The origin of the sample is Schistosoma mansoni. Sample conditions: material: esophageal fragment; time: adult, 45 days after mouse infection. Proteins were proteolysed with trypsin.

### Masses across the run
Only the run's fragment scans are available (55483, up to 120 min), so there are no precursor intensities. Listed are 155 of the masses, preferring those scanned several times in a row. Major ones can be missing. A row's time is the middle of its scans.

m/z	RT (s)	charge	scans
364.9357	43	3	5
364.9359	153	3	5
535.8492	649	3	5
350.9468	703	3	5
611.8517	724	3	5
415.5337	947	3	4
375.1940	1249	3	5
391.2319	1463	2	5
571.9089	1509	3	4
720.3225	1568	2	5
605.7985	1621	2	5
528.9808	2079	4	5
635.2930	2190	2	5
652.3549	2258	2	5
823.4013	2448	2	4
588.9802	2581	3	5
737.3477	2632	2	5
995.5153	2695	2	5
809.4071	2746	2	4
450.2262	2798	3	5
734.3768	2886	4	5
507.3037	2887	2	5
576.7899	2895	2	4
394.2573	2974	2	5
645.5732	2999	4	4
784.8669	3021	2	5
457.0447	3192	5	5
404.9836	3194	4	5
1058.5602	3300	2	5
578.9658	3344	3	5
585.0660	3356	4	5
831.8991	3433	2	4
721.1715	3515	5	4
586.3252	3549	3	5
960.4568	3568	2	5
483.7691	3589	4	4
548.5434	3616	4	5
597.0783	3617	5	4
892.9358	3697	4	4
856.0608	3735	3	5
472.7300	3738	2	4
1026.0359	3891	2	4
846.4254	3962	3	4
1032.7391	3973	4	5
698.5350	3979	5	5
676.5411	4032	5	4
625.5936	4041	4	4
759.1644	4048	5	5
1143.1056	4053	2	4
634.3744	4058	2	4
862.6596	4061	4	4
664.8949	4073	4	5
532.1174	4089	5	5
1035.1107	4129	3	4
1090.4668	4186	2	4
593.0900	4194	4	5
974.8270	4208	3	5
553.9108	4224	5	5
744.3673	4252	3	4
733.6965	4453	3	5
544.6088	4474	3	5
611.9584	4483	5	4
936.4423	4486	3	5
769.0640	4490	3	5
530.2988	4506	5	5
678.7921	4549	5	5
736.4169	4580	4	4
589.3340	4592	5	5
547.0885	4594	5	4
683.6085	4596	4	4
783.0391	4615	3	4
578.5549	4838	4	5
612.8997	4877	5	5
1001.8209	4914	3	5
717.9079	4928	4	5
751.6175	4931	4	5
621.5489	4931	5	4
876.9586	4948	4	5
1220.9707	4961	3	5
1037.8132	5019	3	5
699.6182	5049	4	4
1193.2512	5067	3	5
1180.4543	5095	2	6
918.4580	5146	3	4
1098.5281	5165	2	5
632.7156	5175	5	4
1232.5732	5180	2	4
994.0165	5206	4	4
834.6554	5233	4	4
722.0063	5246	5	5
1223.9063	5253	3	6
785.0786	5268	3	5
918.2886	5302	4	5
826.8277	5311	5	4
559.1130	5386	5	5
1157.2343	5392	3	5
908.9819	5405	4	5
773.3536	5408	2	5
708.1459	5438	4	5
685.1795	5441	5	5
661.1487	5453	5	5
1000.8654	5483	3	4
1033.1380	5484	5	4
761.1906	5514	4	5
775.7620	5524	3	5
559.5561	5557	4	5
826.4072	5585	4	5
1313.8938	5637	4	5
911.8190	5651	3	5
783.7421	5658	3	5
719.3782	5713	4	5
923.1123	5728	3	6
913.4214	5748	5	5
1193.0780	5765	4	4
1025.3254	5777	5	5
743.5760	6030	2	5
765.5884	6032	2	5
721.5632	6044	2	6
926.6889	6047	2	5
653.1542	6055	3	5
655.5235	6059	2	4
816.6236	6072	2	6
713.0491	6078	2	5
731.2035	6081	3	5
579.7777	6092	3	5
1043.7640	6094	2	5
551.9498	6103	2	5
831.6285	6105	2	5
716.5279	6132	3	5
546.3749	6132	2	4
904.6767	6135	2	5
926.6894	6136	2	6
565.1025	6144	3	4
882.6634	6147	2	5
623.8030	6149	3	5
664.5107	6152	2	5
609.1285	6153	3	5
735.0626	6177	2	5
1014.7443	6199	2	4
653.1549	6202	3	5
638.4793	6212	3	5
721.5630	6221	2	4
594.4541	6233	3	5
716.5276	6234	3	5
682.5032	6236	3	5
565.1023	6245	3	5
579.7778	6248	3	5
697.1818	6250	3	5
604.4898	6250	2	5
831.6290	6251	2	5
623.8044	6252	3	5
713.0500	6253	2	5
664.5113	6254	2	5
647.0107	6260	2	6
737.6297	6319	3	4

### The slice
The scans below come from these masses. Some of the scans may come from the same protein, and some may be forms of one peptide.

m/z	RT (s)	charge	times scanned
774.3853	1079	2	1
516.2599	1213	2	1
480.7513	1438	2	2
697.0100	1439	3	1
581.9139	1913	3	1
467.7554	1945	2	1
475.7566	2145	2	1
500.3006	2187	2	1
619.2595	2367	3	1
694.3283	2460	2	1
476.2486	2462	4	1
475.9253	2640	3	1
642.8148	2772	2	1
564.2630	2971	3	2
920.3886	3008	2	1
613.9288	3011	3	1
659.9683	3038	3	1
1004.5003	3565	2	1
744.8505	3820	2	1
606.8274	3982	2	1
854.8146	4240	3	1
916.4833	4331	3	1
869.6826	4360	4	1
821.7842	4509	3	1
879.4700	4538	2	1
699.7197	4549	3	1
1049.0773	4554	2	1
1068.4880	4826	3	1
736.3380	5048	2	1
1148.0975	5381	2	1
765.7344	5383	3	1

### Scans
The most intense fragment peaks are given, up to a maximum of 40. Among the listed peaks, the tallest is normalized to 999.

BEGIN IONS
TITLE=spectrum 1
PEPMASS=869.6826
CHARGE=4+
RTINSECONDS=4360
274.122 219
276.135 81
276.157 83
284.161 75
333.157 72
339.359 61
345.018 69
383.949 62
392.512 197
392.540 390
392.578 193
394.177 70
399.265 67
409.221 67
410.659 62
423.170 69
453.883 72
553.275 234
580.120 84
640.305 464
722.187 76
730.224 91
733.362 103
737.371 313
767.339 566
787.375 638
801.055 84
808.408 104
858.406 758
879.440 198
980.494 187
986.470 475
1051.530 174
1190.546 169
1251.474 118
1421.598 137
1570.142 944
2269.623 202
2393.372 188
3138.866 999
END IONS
Peptide candidates:
  [-17.0265]-QSDKDLHQIEEDIKIPSVVQGFQAFSGTGYR (confidence 90%)
Source protein: Putative ubiquitin fusion degradaton protein (A0A3Q0KUV5)
Matched peaks:
284.161	internal-PSV
333.157	internal-QGF
553.275	y5
640.305	y6
787.375	y7
858.406	y8
879.440	b15-H2O(2+)
980.494	b17(2+)
986.470	y9
1190.546	y11
1421.598	b12

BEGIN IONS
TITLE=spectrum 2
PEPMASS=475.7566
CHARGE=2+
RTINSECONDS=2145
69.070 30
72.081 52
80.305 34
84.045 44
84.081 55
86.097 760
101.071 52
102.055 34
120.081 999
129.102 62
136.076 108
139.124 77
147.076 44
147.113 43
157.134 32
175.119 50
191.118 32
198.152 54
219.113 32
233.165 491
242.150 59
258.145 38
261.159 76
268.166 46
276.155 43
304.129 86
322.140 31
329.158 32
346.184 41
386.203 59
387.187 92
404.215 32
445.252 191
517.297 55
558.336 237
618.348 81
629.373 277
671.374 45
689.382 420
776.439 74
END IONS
Peptide candidates:
  SSFAIVNGR (confidence 99%)
Source protein: Nicotinamide phosphoribosyltransferase (G4VE80)
Matched peaks:
72.081	Imm-V
86.097	Imm-L/I
120.081	Imm-F
147.076	a2
175.119	y1
191.118	internal-FA-CO
219.113	internal-FA
304.129	b3-H2O
322.140	b3
329.158	y3-NH3
346.184	y3
445.252	y4
558.336	y5
629.373	y6
776.439	y7
Apparently also in the isolation window: FIATLQEK (2+, m/z 475.27): y1 147.113, b2 261.159, y2 276.155, y3 404.215, y4 517.297, y5 618.348, y6 689.382

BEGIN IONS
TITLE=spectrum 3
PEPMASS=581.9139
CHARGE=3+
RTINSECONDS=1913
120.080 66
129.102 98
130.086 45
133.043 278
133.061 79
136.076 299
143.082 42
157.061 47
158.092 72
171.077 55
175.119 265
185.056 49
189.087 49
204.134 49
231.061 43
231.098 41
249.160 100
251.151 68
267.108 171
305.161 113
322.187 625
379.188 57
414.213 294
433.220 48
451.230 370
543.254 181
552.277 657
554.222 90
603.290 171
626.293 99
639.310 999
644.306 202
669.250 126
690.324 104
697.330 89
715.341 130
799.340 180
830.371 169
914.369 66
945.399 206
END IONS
Peptide candidates:
  YLHETADDC[+57.0215]STEFR (confidence 99%)
Source protein: Nicotinamide phosphoribosyltransferase (G4VE80)
Matched peaks:
120.080	Imm-F
133.043	Imm-C(cam)
136.076	Imm-Y
158.092	y1-NH3
171.077	internal-ST-H2O
175.119	y1
189.087	internal-ST
231.061	internal-DD
231.098	internal-ET
249.160	a2
251.151	internal-LH
267.108	internal-HE
305.161	y2-NH3
322.187	y2
414.213	b3
433.220	y3-H2O
451.230	y3
543.254	b4
552.277	y4
626.293	b5-H2O
639.310	y5
644.306	b5
697.330	b6-H2O
715.341	b6
799.340	y6
830.371	b7
914.369	y7
945.399	b8

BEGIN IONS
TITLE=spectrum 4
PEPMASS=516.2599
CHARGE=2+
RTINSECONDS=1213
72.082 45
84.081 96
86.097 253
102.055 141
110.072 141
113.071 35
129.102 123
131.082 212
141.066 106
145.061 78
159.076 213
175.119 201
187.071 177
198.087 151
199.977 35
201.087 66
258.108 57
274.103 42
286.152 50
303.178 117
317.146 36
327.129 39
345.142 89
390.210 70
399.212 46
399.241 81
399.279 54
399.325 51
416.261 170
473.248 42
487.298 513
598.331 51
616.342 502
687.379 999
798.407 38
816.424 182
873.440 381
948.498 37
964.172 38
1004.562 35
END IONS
Peptide candidates:
  ASGEAEAIQR (confidence 99%)
Source protein: SPFH domain / Band 7 family protein, putative (A0A3Q0KHL1)
Matched peaks:
86.097	Imm-L/I
102.055	Imm-E
131.082	a2
141.066	b2-H2O
145.061	internal-SG
159.076	b2
175.119	y1
187.071	internal-GE
198.087	b3-H2O
201.087	internal-EA
258.108	internal-GEA
274.103	internal-SGE
286.152	y2-NH3
303.178	y2
317.146	a4
327.129	b4-H2O
345.142	b4
416.261	y3
487.298	y4
598.331	y5-H2O
616.342	y5
687.379	y6
798.407	y7-H2O
816.424	y7
873.440	y8

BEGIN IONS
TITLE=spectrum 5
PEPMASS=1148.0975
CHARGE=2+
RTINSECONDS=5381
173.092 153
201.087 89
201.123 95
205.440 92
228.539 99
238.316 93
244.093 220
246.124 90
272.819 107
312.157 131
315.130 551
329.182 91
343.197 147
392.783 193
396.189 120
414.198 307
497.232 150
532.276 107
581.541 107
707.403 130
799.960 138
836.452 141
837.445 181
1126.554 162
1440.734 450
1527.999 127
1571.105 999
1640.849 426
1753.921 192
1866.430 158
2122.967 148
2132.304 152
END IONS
Peptide candidates:
  GADAVQLTVAEQYIEAFSALAK (confidence 90%)
Source protein: SPFH domain / Band 7 family protein, putative (A0A3Q0KHL1)
Matched peaks:
173.092	internal-AE-CO
201.087	internal-AE
201.123	y2-NH3
244.093	b3
315.130	b4
343.197	internal-QLT
396.189	b5-H2O
414.198	b5
707.403	y7
836.452	y8
837.445	b9-H2O
1440.734	y13
1640.849	y15
1753.921	y16

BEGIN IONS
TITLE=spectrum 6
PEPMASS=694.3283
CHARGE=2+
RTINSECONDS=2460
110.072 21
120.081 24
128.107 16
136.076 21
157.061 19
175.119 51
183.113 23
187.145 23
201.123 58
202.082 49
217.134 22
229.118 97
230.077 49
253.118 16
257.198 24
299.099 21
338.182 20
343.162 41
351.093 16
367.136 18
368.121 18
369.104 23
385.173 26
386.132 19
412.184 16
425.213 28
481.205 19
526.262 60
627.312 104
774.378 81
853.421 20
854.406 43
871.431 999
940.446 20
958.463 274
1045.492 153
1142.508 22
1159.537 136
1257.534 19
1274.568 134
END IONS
Peptide candidates:
  IDNSSPFTTSYR (confidence 99%)
Source protein: Putative ubiquitin fusion degradaton protein (A0A3Q0KUV5)
Matched peaks:
120.081	Imm-F
136.076	Imm-Y
175.119	y1
201.123	a2
202.082	internal-NS
229.118	b2
230.077	internal-DN
338.182	y2
343.162	b3
412.184	b4-H2O
425.213	y3
526.262	y4
627.312	y5
774.378	y6
853.421	y7-H2O
854.406	y7-NH3
871.431	y7
940.446	y8-H2O
958.463	y8
1045.492	y9
1142.508	y10-NH3
1159.537	y10
1257.534	y11-NH3
1274.568	y11

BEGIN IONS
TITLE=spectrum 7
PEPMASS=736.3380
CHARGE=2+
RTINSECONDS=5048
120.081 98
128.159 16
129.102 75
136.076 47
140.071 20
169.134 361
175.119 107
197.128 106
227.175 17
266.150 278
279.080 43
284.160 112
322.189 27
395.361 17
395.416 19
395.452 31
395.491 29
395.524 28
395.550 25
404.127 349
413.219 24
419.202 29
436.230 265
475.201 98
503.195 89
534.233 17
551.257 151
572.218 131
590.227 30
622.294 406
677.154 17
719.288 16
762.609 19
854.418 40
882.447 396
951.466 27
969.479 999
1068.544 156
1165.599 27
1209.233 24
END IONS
Peptide candidates:
  C[+39.9949]YPVSFLADNFR (confidence 75%)
Source protein: Putative ubiquitin fusion degradaton protein (A0A3Q0KUV5), if the peptide is right
Matched peaks:
120.081	Imm-F
136.076	Imm-Y
169.134	internal-PV-CO
175.119	y1
197.128	internal-PV
266.150	internal-PVS-H2O
279.080	a2
284.160	internal-PVS
322.189	y2
404.127	b3
419.202	y3-NH3
436.230	y3
475.201	a4
503.195	b4
534.233	y4-NH3
551.257	y4
572.218	b5-H2O
590.227	b5
622.294	y5
719.288	b6-H2O
882.447	y7
951.466	y8-H2O
969.479	y8
1068.544	y9
1165.599	y10

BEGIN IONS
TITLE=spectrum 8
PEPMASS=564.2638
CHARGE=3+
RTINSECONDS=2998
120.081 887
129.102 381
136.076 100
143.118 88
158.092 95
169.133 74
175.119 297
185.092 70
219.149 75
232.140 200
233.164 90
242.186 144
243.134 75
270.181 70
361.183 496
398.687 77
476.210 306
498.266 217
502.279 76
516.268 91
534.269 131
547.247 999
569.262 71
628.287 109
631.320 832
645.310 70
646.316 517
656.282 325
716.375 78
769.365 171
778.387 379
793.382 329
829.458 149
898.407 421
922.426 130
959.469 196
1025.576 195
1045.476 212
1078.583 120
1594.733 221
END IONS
Peptide candidates:
  TTHC[+57.0215]GVLEFVADEGR (confidence 90%)
Source protein: Putative ubiquitin fusion degradaton protein (A0A3Q0KUV5)
Matched peaks:
120.081	Imm-F
158.092	y1-NH3
175.119	y1
185.092	b2-H2O
232.140	y2
243.134	internal-LE
270.181	internal-GVL
361.183	y3
476.210	y4
547.247	y5
628.287	a6
646.316	y6
656.282	b6
769.365	b7
793.382	y7
898.407	b8
922.426	y8
1045.476	b9

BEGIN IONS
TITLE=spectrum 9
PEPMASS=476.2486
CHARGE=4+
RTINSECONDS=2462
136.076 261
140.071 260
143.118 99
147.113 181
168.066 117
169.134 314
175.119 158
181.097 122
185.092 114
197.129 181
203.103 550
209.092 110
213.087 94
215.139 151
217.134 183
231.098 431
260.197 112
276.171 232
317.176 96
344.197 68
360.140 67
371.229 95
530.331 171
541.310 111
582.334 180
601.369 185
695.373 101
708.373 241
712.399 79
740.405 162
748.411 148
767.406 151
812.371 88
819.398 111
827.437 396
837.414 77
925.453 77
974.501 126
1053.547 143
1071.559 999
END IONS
Peptide candidates:
  TEEPVFKPFSGTGHQLK (confidence 99%)
Source protein: Putative ubiquitin fusion degradaton protein (A0A3Q0KUV5)
Matched peaks:
147.113	y1
169.134	internal-PV-CO
197.129	internal-PV
203.103	a2
213.087	b2-H2O
231.098	b2
260.197	y2
276.171	internal-FK
344.197	internal-PVF
360.140	b3
371.229	y3-NH3
582.334	y5
740.405	y7
827.437	y8
974.501	y9
1053.547	y10-H2O
1071.559	y10

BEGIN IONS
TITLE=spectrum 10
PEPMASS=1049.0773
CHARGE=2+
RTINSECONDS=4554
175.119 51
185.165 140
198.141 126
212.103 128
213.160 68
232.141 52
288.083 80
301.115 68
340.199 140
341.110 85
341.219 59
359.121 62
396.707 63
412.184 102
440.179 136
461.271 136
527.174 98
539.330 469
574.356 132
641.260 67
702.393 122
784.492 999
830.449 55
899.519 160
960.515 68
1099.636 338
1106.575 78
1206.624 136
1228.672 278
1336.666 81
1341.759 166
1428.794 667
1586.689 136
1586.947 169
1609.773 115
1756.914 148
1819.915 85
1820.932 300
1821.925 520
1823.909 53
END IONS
Peptide candidates:
  VIQGDGVSLESLDPILNSIK (confidence 99%)
Source protein: Nicotinamide phosphoribosyltransferase (G4VE80)
Matched peaks:
185.165	a2
213.160	b2
301.115	internal-QGD
341.219	b3
461.271	y4
574.356	y5
784.492	y7
899.519	y8
1099.636	y10
1228.672	y11
1341.759	y12
1428.794	y13
1820.932	b18-NH3
1821.925	b18-NH3 iso1

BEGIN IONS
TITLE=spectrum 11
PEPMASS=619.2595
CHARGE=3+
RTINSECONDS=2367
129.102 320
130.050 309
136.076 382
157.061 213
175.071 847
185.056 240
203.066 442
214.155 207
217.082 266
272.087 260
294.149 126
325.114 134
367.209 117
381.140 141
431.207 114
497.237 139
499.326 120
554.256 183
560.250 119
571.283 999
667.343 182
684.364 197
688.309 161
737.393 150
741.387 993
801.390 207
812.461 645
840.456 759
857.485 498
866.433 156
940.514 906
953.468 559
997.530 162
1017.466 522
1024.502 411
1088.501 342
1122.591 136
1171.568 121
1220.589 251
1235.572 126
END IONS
Peptide candidates:
  DSSDSEFASEIQEHM[+15.9949]K (confidence 99%)
Source protein: UMP/CMP kinase (A0A5K4F8D5)
Matched peaks:
129.102	y1-H2O
175.071	a2
185.056	b2-H2O
203.066	b2
272.087	b3-H2O
294.149	y2
367.209	y3-CH4SO
431.207	y3
560.250	y4
688.309	y5
737.393	y6-CH4SO
801.390	y6
866.433	y7-CH4SO
953.468	y8-CH4SO
1017.466	y8
1024.502	y9-CH4SO
1088.501	y9
1171.568	y10-CH4SO
1235.572	y10

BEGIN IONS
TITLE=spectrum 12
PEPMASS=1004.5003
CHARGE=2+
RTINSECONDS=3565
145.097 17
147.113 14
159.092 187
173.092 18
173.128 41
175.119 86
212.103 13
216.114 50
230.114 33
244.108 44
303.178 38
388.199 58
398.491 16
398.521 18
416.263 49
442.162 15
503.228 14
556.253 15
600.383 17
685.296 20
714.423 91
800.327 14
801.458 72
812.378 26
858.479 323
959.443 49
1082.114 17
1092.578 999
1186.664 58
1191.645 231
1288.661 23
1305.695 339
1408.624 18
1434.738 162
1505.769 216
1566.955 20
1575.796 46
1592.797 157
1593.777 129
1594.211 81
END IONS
Peptide candidates:
  TAGWSAENVSFGSGGALLQR (confidence 99%)
Source protein: Nicotinamide phosphoribosyltransferase (G4VE80)
Matched peaks:
145.097	a2
159.092	Imm-W
173.092	b2
175.119	y1
212.103	b3-H2O
216.114	internal-GW-CO
230.114	b3
244.108	internal-GW
303.178	y2
416.263	y3
503.228	b5
556.253	b6-H2O
600.383	y5
685.296	b7-H2O
714.423	y7
800.327	b8-NH3
801.458	y8
858.479	y9
1092.578	y11
1191.645	y12
1288.661	y13-NH3
1305.695	y13
1408.624	b15
1434.738	y14
1505.769	y15
1575.796	y16-NH3
1592.797	y16

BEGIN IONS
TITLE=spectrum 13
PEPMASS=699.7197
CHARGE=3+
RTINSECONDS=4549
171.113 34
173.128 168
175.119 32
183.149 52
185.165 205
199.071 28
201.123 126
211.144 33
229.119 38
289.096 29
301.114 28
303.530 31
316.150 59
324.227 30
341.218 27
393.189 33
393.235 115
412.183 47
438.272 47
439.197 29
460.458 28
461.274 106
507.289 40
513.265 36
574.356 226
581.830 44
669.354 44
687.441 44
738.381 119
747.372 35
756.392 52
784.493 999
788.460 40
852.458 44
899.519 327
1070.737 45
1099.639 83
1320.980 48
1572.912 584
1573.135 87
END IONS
The same neutral mass as scan 10, in a different charge state and at about the same time. Shared peaks include that scan's b3, y4, y5, y7, y8 and y10.
Peptide candidates:
  VIQGDGVSLESLDPILNSIK (confidence 99%)
Source protein: Nicotinamide phosphoribosyltransferase (G4VE80)
Matched peaks:
173.128	internal-SL-CO
183.149	internal-PI-CO
185.165	a2
201.123	internal-SL
211.144	internal-PI
229.119	internal-LD
301.114	internal-QGD
316.150	internal-SLD
324.227	internal-PIL
341.218	b3
438.272	internal-PILN
461.274	y4
513.265	b5
574.356	y5
669.354	b7
687.441	y6
738.381	b8-H2O
756.392	b8
784.493	y7
852.458	b9-NH3
899.519	y8
1099.639	y10

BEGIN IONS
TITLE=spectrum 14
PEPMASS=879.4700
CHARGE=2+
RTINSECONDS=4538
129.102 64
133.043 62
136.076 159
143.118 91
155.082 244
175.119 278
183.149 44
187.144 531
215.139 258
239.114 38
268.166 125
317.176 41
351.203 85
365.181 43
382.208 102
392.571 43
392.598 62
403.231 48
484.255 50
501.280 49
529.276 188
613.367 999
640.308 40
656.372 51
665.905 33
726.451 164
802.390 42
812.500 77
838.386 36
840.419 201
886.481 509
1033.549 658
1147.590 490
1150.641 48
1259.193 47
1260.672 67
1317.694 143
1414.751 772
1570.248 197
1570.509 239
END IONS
Peptide candidates:
  TLEPGLNFC[+57.0215]IPILDR (confidence 99%)
Source protein: SPFH domain / Band 7 family protein, putative (A0A3Q0KHL1)
Matched peaks:
133.043	Imm-C(cam)
155.082	internal-PG
175.119	y1
187.144	a2
215.139	b2
268.166	internal-PGL
382.208	internal-PGLN
403.231	y3
484.255	internal-C[+57.0215]IPI
529.276	internal-PGLNF
613.367	y5
726.451	y6
886.481	y7
1033.549	y8
1147.590	y9
1260.672	y10
1317.694	y11
1414.751	y12

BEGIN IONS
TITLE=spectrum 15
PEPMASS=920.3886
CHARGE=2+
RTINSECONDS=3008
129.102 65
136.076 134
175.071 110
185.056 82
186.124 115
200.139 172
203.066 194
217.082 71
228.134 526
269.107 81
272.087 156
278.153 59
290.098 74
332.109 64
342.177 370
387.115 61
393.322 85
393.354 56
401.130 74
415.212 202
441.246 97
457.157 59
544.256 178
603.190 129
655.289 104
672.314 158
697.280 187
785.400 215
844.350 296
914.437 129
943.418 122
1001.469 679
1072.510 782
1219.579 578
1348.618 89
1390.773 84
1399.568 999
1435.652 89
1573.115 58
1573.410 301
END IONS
Compared with scan 11, the neutral mass is about 15.99 Da lighter. Recurring here: that scan's b2. Moved by the same mass: scan 11's y2 to 278.153, y3 to 415.212, y4 to 544.256, y5 to 672.314, y6 to 785.400.
Peptide candidates:
  DSSDSEFASEIQEHMK (confidence 99%)
Source protein: UMP/CMP kinase (A0A5K4F8D5)
Matched peaks:
129.102	y1-H2O
175.071	a2
185.056	b2-H2O
203.066	b2
217.082	internal-SE
269.107	internal-HM
272.087	b3-H2O
278.153	y2
290.098	b3
332.109	internal-DSE
387.115	b4-H2O
415.212	y3
544.256	y4
603.190	b6-H2O
655.289	y5-NH3
672.314	y5
785.400	y6
914.437	y7
1001.469	y8
1072.510	y9
1219.579	y10
1348.618	y11
1435.652	y12

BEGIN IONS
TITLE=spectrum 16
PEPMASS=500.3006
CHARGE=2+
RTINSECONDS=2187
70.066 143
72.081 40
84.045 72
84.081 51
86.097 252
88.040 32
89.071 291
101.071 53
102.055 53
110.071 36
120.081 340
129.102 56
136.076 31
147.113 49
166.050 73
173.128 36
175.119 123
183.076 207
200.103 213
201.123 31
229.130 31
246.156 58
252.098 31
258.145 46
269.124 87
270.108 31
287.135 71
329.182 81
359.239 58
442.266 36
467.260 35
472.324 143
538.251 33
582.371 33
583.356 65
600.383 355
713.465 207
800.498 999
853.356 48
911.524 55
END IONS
Peptide candidates:
  AQSIQIIAR (confidence 99%)
Source protein: SPFH domain / Band 7 family protein, putative (A0A3Q0KHL1)
Matched peaks:
84.045	Imm-Q-NH3
86.097	Imm-L/I
101.071	Imm-Q
173.128	internal-SI-CO
175.119	y1
183.076	b2-NH3
200.103	b2
201.123	internal-SI
229.130	y2-NH3
246.156	y2
269.124	b3-H2O
270.108	b3-NH3
287.135	b3
329.182	internal-QSI
359.239	y3
442.266	internal-SIQI
472.324	y4
583.356	y5-NH3
600.383	y5
713.465	y6
800.498	y7
911.524	y8-NH3

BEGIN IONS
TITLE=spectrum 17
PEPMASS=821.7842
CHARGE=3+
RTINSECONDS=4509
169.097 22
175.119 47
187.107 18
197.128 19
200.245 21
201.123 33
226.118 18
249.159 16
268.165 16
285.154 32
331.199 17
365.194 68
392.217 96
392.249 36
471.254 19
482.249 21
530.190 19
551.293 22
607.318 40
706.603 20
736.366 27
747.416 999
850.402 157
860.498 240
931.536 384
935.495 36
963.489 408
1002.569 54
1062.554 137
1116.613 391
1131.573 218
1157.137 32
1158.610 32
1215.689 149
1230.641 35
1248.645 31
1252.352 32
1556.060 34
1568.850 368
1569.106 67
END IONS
Peptide candidates:
  NLHLEEGGLVSVVNAALPVASFAR (confidence 99%)
Source protein: Putative ubiquitin fusion degradaton protein (A0A3Q0KUV5)
Matched peaks:
169.097	internal-VS-H2O
175.119	y1
187.107	internal-VS
197.128	internal-PV
268.165	internal-PVA
285.154	internal-VNA
365.194	b3
482.249	b9(2+)
551.293	y5
607.318	b5
736.366	b6
747.416	y7
850.402	b8
860.498	y8
931.536	y9
935.495	a9
963.489	b9
1002.569	y10
1062.554	b10
1116.613	y11
1131.573	b11-H2O
1215.689	y12
1230.641	b12-H2O
1248.645	b12

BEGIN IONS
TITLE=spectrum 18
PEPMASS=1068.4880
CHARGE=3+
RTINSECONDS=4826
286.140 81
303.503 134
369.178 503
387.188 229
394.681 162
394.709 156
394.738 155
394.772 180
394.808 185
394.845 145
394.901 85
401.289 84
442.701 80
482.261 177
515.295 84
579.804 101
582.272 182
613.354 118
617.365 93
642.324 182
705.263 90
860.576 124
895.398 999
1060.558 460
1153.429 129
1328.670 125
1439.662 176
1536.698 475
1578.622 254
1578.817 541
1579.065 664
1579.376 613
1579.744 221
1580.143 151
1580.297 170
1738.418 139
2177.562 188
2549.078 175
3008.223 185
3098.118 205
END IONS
Peptide candidates:
  DAVTIIEC[+57.0215]DMSVDFAPPVGYQPTDSSSSSK (confidence 60%)
Source protein: Putative ubiquitin fusion degradaton protein (A0A3Q0KUV5), if the peptide is right
Matched peaks:
286.140	b3
369.178	b4-H2O
387.188	b4
482.261	b5-H2O
582.272	y6
613.354	b6
642.324	internal-PPVGYQ
895.398	y9
1439.662	y14

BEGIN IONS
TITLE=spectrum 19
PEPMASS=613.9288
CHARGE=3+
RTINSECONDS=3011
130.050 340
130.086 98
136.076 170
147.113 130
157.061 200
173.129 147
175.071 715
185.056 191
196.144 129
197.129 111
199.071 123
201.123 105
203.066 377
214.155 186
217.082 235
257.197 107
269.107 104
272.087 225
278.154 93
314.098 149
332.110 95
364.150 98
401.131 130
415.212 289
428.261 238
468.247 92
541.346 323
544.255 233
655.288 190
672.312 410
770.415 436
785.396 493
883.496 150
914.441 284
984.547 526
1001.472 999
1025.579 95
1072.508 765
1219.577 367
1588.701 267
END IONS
The same neutral mass as scan 15, at another charge and at about the same time. Recurring here: scan 15's y3, y4, y5, y6, y7, y8, y9 and y10.
Peptide candidates:
  DSSDSEFASEIQEHMK (confidence 99%)
Source protein: UMP/CMP kinase (A0A5K4F8D5)
Matched peaks:
130.086	y1-NH3
147.113	y1
175.071	a2
185.056	b2-H2O
199.071	internal-SE-H2O
203.066	b2
217.082	internal-SE
269.107	internal-HM
272.087	b3-H2O
278.154	y2
314.098	internal-DSE-H2O
332.110	internal-DSE
364.150	internal-SEF
415.212	y3
544.255	y4
655.288	y5-NH3
672.312	y5
785.396	y6
914.441	y7
1001.472	y8
1072.508	y9
1219.577	y10

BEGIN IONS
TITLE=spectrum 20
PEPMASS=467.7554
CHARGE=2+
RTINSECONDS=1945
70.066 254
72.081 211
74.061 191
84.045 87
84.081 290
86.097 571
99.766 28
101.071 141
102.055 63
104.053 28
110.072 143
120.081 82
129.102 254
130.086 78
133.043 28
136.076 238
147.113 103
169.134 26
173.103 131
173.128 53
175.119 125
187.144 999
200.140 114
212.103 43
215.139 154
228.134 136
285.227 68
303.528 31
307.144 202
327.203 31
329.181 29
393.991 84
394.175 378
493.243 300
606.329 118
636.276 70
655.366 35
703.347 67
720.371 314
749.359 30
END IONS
Peptide candidates:
  TLNIVSC[+57.0215]K (confidence 99%)
Source protein: UMP/CMP kinase (A0A5K4F8D5)
Matched peaks:
72.081	Imm-V
74.061	a1
84.081	Imm-K-NH3
86.097	Imm-L/I
129.102	y1-H2O
130.086	y1-NH3
133.043	Imm-C(cam)
147.113	y1
187.144	a2
200.140	internal-LN-CO
215.139	b2
228.134	internal-LN
307.144	y2
327.203	internal-NIV
329.181	b3
394.175	y3
493.243	y4
606.329	y5
703.347	y6-NH3
720.371	y6

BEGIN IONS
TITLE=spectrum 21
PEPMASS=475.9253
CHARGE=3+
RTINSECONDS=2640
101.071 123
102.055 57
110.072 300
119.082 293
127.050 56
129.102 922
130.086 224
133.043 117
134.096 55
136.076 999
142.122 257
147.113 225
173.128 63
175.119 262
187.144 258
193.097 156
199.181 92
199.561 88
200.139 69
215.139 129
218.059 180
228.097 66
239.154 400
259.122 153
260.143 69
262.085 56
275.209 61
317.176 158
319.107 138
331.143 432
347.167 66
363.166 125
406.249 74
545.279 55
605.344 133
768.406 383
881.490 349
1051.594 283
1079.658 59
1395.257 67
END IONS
Peptide candidates:
  ITC[+57.0215]GLLYQAMKK (confidence 99%)
Source protein: UMP/CMP kinase (A0A5K4F8D5)
Matched peaks:
101.071	Imm-Q
129.102	y1-H2O
130.086	y1-NH3
133.043	Imm-C(cam)
136.076	Imm-Y
147.113	y1
187.144	a2
215.139	b2
275.209	y2
319.107	internal-TC[+57.0215]G
331.143	internal-C[+57.0215]GL
363.166	internal-YQA
406.249	y3
545.279	b5
605.344	y5
768.406	y6
881.490	y7
1051.594	y9

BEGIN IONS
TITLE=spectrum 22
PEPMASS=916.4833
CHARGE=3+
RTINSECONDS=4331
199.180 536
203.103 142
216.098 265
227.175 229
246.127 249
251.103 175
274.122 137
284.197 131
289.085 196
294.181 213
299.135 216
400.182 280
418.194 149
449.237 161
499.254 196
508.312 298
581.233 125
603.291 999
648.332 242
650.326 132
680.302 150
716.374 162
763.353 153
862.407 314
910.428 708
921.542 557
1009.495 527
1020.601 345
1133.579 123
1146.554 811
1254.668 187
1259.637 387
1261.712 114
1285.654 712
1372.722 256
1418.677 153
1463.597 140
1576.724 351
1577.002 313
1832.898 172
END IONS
Peptide candidates:
  TTNTVLLPSHSGDVASM[+15.9949]VTQALTIFK (confidence 90%)
Source protein: SPFH domain / Band 7 family protein, putative (A0A3Q0KHL1)
Matched peaks:
203.103	b2
294.181	y2
299.135	b3-H2O
400.182	b4-H2O
418.194	b4
499.254	b5-H2O
508.312	y4
581.233	internal-PSHSGD
921.542	y8
1020.601	y9
1133.579	b11-H2O
1254.668	y11
1261.712	y12-CH4SO

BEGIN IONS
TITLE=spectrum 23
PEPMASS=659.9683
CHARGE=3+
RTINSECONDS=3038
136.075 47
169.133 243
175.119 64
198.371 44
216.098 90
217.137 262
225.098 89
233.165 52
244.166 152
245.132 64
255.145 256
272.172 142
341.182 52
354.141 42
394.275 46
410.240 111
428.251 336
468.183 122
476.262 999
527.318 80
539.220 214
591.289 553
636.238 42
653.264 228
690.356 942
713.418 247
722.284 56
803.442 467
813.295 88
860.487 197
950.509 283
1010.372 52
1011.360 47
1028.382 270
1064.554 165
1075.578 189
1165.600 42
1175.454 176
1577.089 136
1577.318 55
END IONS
Peptide candidates:
  HSENANC[+57.0215]TNFLVDGFPR (confidence 99%)
Source protein: UMP/CMP kinase (A0A5K4F8D5)
Matched peaks:
175.119	y1
216.098	internal-TN
225.098	b2
255.145	y2-NH3
272.172	y2
354.141	b3
468.183	b4
476.262	y4
539.220	b5
591.289	y5
636.238	b6-NH3
653.264	b6
690.356	y6
803.442	y7
813.295	b7
950.509	y8
1010.372	b9-H2O
1011.360	b9-NH3
1028.382	b9
1064.554	y9
1165.600	y10
1175.454	b10
Apparently also in the isolation window: IMNTFSVVPSPK (2+, m/z 660.36): y2 244.166, b2 245.132, y4 428.251, y5 527.318, y7 713.418, y8 860.487, y10 1075.578

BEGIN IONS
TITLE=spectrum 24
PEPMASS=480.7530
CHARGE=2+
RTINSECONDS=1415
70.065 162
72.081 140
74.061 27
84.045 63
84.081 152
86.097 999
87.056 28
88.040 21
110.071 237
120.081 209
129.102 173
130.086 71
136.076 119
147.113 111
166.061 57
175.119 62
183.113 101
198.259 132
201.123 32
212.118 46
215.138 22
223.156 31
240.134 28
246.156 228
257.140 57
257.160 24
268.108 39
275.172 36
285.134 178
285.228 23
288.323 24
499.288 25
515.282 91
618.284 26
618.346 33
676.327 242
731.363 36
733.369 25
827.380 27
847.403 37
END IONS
Peptide candidates:
  LNDTELQK (confidence 99%)
Source protein: Actin binding LIM protein family member 2-related (A0A3Q0KBE1)
Matched peaks:
74.061	Imm-T
84.045	Imm-E-H2O
84.081	Imm-K-NH3
86.097	Imm-L/I
87.056	Imm-N
88.040	Imm-D
129.102	y1-H2O
130.086	y1-NH3
147.113	y1
257.160	y2-H2O
275.172	y2
499.288	y4-H2O
618.346	y5
733.369	y6
847.403	y7

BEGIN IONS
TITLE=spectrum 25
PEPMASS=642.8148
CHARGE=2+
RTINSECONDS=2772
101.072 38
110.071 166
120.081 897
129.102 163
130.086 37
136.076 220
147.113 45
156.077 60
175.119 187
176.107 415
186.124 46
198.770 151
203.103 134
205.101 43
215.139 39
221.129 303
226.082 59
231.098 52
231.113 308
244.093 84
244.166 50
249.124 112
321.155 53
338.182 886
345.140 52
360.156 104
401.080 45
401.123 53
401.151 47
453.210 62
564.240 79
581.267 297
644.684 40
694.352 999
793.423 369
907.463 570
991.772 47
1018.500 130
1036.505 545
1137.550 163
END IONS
Peptide candidates:
  FTENVLQDYR (confidence 99%)
Source protein: Protein MON2 homolog (A0A3Q0KVL3)
Matched peaks:
101.072	Imm-Q
120.081	Imm-F
136.076	Imm-Y
175.119	y1
203.103	internal-TE-CO
221.129	a2
226.082	internal-EN-H2O
231.098	internal-TE
231.113	b2-H2O
244.093	internal-EN
249.124	b2
321.155	y2-NH3
338.182	y2
345.140	internal-TEN
360.156	b3-H2O
453.210	y3
564.240	y4-NH3
581.267	y4
694.352	y5
793.423	y6
907.463	y7
1018.500	y8-H2O
1036.505	y8
1137.550	y9

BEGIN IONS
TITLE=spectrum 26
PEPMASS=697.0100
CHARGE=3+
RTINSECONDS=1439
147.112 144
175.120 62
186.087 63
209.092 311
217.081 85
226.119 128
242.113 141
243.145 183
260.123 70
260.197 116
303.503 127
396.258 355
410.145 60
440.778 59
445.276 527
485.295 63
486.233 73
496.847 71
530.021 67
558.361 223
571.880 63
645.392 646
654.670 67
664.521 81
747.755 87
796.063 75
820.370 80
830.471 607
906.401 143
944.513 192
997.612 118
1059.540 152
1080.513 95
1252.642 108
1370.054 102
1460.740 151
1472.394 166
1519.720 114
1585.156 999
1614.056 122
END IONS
Peptide candidates:
  NKQDKTDEADNGQSLGQLK (confidence 99%)
Source protein: Putative ubiquitin fusion degradaton protein (A0A3Q0KUV5)
Matched peaks:
147.112	y1
186.087	internal-GQ
217.081	internal-TD
226.119	b2-NH3
243.145	b2
260.197	y2
445.276	y4
486.233	b4
558.361	y5
645.392	y6
830.471	y8
944.513	y9
1059.540	y10

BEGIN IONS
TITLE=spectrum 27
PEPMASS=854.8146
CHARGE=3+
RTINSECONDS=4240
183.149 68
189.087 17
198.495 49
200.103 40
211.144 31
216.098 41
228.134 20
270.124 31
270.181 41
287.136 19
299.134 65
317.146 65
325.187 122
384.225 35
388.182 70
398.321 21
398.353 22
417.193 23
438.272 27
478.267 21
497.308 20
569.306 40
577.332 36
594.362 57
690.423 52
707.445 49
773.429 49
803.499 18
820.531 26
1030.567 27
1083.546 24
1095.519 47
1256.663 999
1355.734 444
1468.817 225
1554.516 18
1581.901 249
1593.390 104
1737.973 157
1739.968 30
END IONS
Peptide candidates:
  TSQAPINLGVLIVPEKEAWVIER (confidence 90%)
Source protein: SPFH domain / Band 7 family protein, putative (A0A3Q0KHL1)
Matched peaks:
183.149	internal-PI-CO
189.087	b2
200.103	internal-QA
211.144	internal-PI
216.098	internal-SQ
228.134	internal-IN
270.181	internal-LGV
287.136	y2-NH3
299.134	b3-H2O
317.146	b3
325.187	internal-PIN
384.225	internal-NLGV
388.182	b4
438.272	internal-PINL
594.362	internal-PINLGV
773.429	y6
1030.567	y8
1256.663	y10
1355.734	y11
1468.817	y12
1581.901	y13

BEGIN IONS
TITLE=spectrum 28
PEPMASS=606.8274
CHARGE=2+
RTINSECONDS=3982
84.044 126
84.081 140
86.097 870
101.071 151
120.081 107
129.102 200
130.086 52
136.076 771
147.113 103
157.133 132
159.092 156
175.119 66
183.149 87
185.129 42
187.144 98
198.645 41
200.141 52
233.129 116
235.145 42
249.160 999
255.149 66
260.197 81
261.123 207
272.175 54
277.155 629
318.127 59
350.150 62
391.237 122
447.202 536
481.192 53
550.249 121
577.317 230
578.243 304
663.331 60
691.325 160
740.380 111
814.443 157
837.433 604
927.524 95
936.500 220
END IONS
Peptide candidates:
  IYVPYWMLK (confidence 99%)
Source protein: Putative ubiquitin fusion degradaton protein (A0A3Q0KUV5)
Matched peaks:
84.081	Imm-K-NH3
86.097	Imm-L/I
129.102	y1-H2O
130.086	y1-NH3
136.076	Imm-Y
147.113	y1
159.092	Imm-W
233.129	internal-PY-CO
249.160	a2
260.197	y2
261.123	internal-PY
277.155	b2
318.127	internal-WM
350.150	internal-YW
391.237	y3
447.202	internal-PYW
481.192	internal-YWM
577.317	y4
578.243	internal-PYWM
691.325	internal-PYWML
740.380	y5
837.433	y6
936.500	y7

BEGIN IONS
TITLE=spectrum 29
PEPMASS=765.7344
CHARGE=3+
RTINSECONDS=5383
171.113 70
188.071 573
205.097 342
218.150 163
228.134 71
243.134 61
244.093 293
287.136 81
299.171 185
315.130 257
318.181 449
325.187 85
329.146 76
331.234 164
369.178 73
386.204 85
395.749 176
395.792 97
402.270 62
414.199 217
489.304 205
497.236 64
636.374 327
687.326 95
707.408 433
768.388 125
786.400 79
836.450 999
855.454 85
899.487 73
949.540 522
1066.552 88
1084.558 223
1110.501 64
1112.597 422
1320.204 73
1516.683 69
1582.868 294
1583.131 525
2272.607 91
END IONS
Same neutral mass as scan 5, at another charge and at about the same time. Recurring here: that scan's b3, b4, b5, y7 and y8.
Peptide candidates:
  GADAVQLTVAEQYIEAFSALAK (confidence 99%)
Source protein: SPFH domain / Band 7 family protein, putative (A0A3Q0KHL1)
Matched peaks:
171.113	internal-AV
218.150	y2
228.134	internal-VQ
243.134	internal-IE
244.093	b3
287.136	a4
299.171	internal-AVQ
315.130	b4
329.146	internal-AEQ
331.234	y3
386.204	a5
402.270	y4
414.199	b5
489.304	y5
636.374	y6
707.408	y7
836.450	y8
855.454	b9
949.540	y9
1112.597	y10

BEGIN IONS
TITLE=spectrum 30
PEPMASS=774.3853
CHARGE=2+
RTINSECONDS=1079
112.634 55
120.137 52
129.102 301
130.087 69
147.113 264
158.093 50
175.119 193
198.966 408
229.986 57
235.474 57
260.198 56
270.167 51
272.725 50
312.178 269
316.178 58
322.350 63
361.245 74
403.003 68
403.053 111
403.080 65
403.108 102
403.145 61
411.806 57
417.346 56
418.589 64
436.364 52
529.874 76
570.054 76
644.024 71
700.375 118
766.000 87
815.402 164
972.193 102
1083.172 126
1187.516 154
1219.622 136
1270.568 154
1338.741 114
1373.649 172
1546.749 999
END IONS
Peptide candidates:
  KSNRVDDNEETLK (confidence 90%)
Source protein: UMP/CMP kinase (A0A5K4F8D5)
Matched peaks:
129.102	y1-H2O
130.087	y1-NH3
147.113	y1
260.198	y2
361.245	y3
700.375	b6
815.402	b7
1270.568	b11-H2O

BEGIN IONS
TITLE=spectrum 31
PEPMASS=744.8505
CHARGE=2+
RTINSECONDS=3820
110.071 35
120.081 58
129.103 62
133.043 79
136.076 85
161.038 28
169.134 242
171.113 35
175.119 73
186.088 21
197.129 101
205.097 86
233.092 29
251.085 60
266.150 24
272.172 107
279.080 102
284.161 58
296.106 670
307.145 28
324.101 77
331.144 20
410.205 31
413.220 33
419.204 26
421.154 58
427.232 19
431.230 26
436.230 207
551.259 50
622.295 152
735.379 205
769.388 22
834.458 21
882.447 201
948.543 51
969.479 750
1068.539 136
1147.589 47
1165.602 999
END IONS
Peptide candidates:
  C[+57.0215]YPVSFLADNFR (confidence 99%)
Source protein: Putative ubiquitin fusion degradaton protein (A0A3Q0KUV5)
Matched peaks:
120.081	Imm-F
133.043	a1
136.076	Imm-Y
169.134	internal-PV-CO
175.119	y1
197.129	internal-PV
266.150	internal-PVS-H2O
284.161	internal-PVS
296.106	a2
324.101	b2
419.204	y3-NH3
421.154	b3
431.230	internal-PVSF
436.230	y3
551.259	y4
622.295	y5
735.379	y6
882.447	y7
969.479	y8
1068.539	y9
1147.589	y10-H2O
1165.602	y10

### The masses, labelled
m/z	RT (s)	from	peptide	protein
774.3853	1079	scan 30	KSNRVDDNEETLK	UMP/CMP kinase (A0A5K4F8D5)
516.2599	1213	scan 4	ASGEAEAIQR	SPFH domain / Band 7 family protein, putative (A0A3Q0KHL1)
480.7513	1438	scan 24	LNDTELQK	Actin binding LIM protein family member 2-related (A0A3Q0KBE1)
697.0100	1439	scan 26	NKQDKTDEADNGQSLGQLK	Putative ubiquitin fusion degradaton protein (A0A3Q0KUV5)
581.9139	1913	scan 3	YLHETADDC[+57.0215]STEFR	Nicotinamide phosphoribosyltransferase (G4VE80)
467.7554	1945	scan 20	TLNIVSC[+57.0215]K	UMP/CMP kinase (A0A5K4F8D5)
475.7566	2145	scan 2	SSFAIVNGR	Nicotinamide phosphoribosyltransferase (G4VE80)
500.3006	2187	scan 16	AQSIQIIAR	SPFH domain / Band 7 family protein, putative (A0A3Q0KHL1)
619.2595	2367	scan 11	DSSDSEFASEIQEHM[+15.9949]K	UMP/CMP kinase (A0A5K4F8D5)
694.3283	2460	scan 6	IDNSSPFTTSYR	Putative ubiquitin fusion degradaton protein (A0A3Q0KUV5)
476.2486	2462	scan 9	TEEPVFKPFSGTGHQLK	Putative ubiquitin fusion degradaton protein (A0A3Q0KUV5)
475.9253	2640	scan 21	ITC[+57.0215]GLLYQAMKK	UMP/CMP kinase (A0A5K4F8D5)
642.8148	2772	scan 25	FTENVLQDYR	Protein MON2 homolog (A0A3Q0KVL3)
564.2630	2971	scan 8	TTHC[+57.0215]GVLEFVADEGR	Putative ubiquitin fusion degradaton protein (A0A3Q0KUV5)
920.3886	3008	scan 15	DSSDSEFASEIQEHMK	UMP/CMP kinase (A0A5K4F8D5)
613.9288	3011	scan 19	DSSDSEFASEIQEHMK	UMP/CMP kinase (A0A5K4F8D5)
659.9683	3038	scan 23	HSENANC[+57.0215]TNFLVDGFPR	UMP/CMP kinase (A0A5K4F8D5)
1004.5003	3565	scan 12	TAGWSAENVSFGSGGALLQR	Nicotinamide phosphoribosyltransferase (G4VE80)
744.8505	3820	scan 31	C[+57.0215]YPVSFLADNFR	Putative ubiquitin fusion degradaton protein (A0A3Q0KUV5)
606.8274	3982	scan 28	IYVPYWMLK	Putative ubiquitin fusion degradaton protein (A0A3Q0KUV5)
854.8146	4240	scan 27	TSQAPINLGVLIVPEKEAWVIER	SPFH domain / Band 7 family protein, putative (A0A3Q0KHL1)
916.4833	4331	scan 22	TTNTVLLPSHSGDVASM[+15.9949]VTQALTIFK	SPFH domain / Band 7 family protein, putative (A0A3Q0KHL1)
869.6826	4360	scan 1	[-17.0265]-QSDKDLHQIEEDIKIPSVVQGFQAFSGTGYR	Putative ubiquitin fusion degradaton protein (A0A3Q0KUV5)
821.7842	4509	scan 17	NLHLEEGGLVSVVNAALPVASFAR	Putative ubiquitin fusion degradaton protein (A0A3Q0KUV5)
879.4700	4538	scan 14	TLEPGLNFC[+57.0215]IPILDR	SPFH domain / Band 7 family protein, putative (A0A3Q0KHL1)
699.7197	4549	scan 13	VIQGDGVSLESLDPILNSIK	Nicotinamide phosphoribosyltransferase (G4VE80)
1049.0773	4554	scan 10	VIQGDGVSLESLDPILNSIK	Nicotinamide phosphoribosyltransferase (G4VE80)
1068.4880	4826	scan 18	DAVTIIEC[+57.0215]DMSVDFAPPVGYQPTDSSSSSK (uncertain)	Putative ubiquitin fusion degradaton protein (A0A3Q0KUV5), if the peptide is right
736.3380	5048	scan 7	C[+39.9949]YPVSFLADNFR (uncertain)	Putative ubiquitin fusion degradaton protein (A0A3Q0KUV5), if the peptide is right
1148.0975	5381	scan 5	GADAVQLTVAEQYIEAFSALAK	SPFH domain / Band 7 family protein, putative (A0A3Q0KHL1)
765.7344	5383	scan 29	GADAVQLTVAEQYIEAFSALAK	SPFH domain / Band 7 family protein, putative (A0A3Q0KHL1)

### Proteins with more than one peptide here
- Scans 1, 6, 8, 9, 17, 26, 28 and 31: 8 peptides of Putative ubiquitin fusion degradaton protein (A0A3Q0KUV5). These scans cover residues 7-30, 70-117, 201-231, 236-254 and 284-300 of its 304 residues. Scans 7 and 18 may belong here too.
- Scans 2, 3, 10, 12 and 13: 4 peptides of Nicotinamide phosphoribosyltransferase (G4VE80). These scans cover residues 167-180, 337-376 and 388-396 of its 472 residues.
- Scans 4, 5, 14, 16, 22, 27 and 29: 6 peptides of SPFH domain / Band 7 family protein, putative (A0A3Q0KHL1). These scans cover residues 24-46, 53-67, 235-244, 250-258 and 265-312 of its 392 residues.
- Scans 11, 15, 19, 20, 21, 23 and 30: 5 peptides of UMP/CMP kinase (A0A5K4F8D5). These scans cover residues 43-58, 67-95, 134-146 and 191-198 of its 198 residues.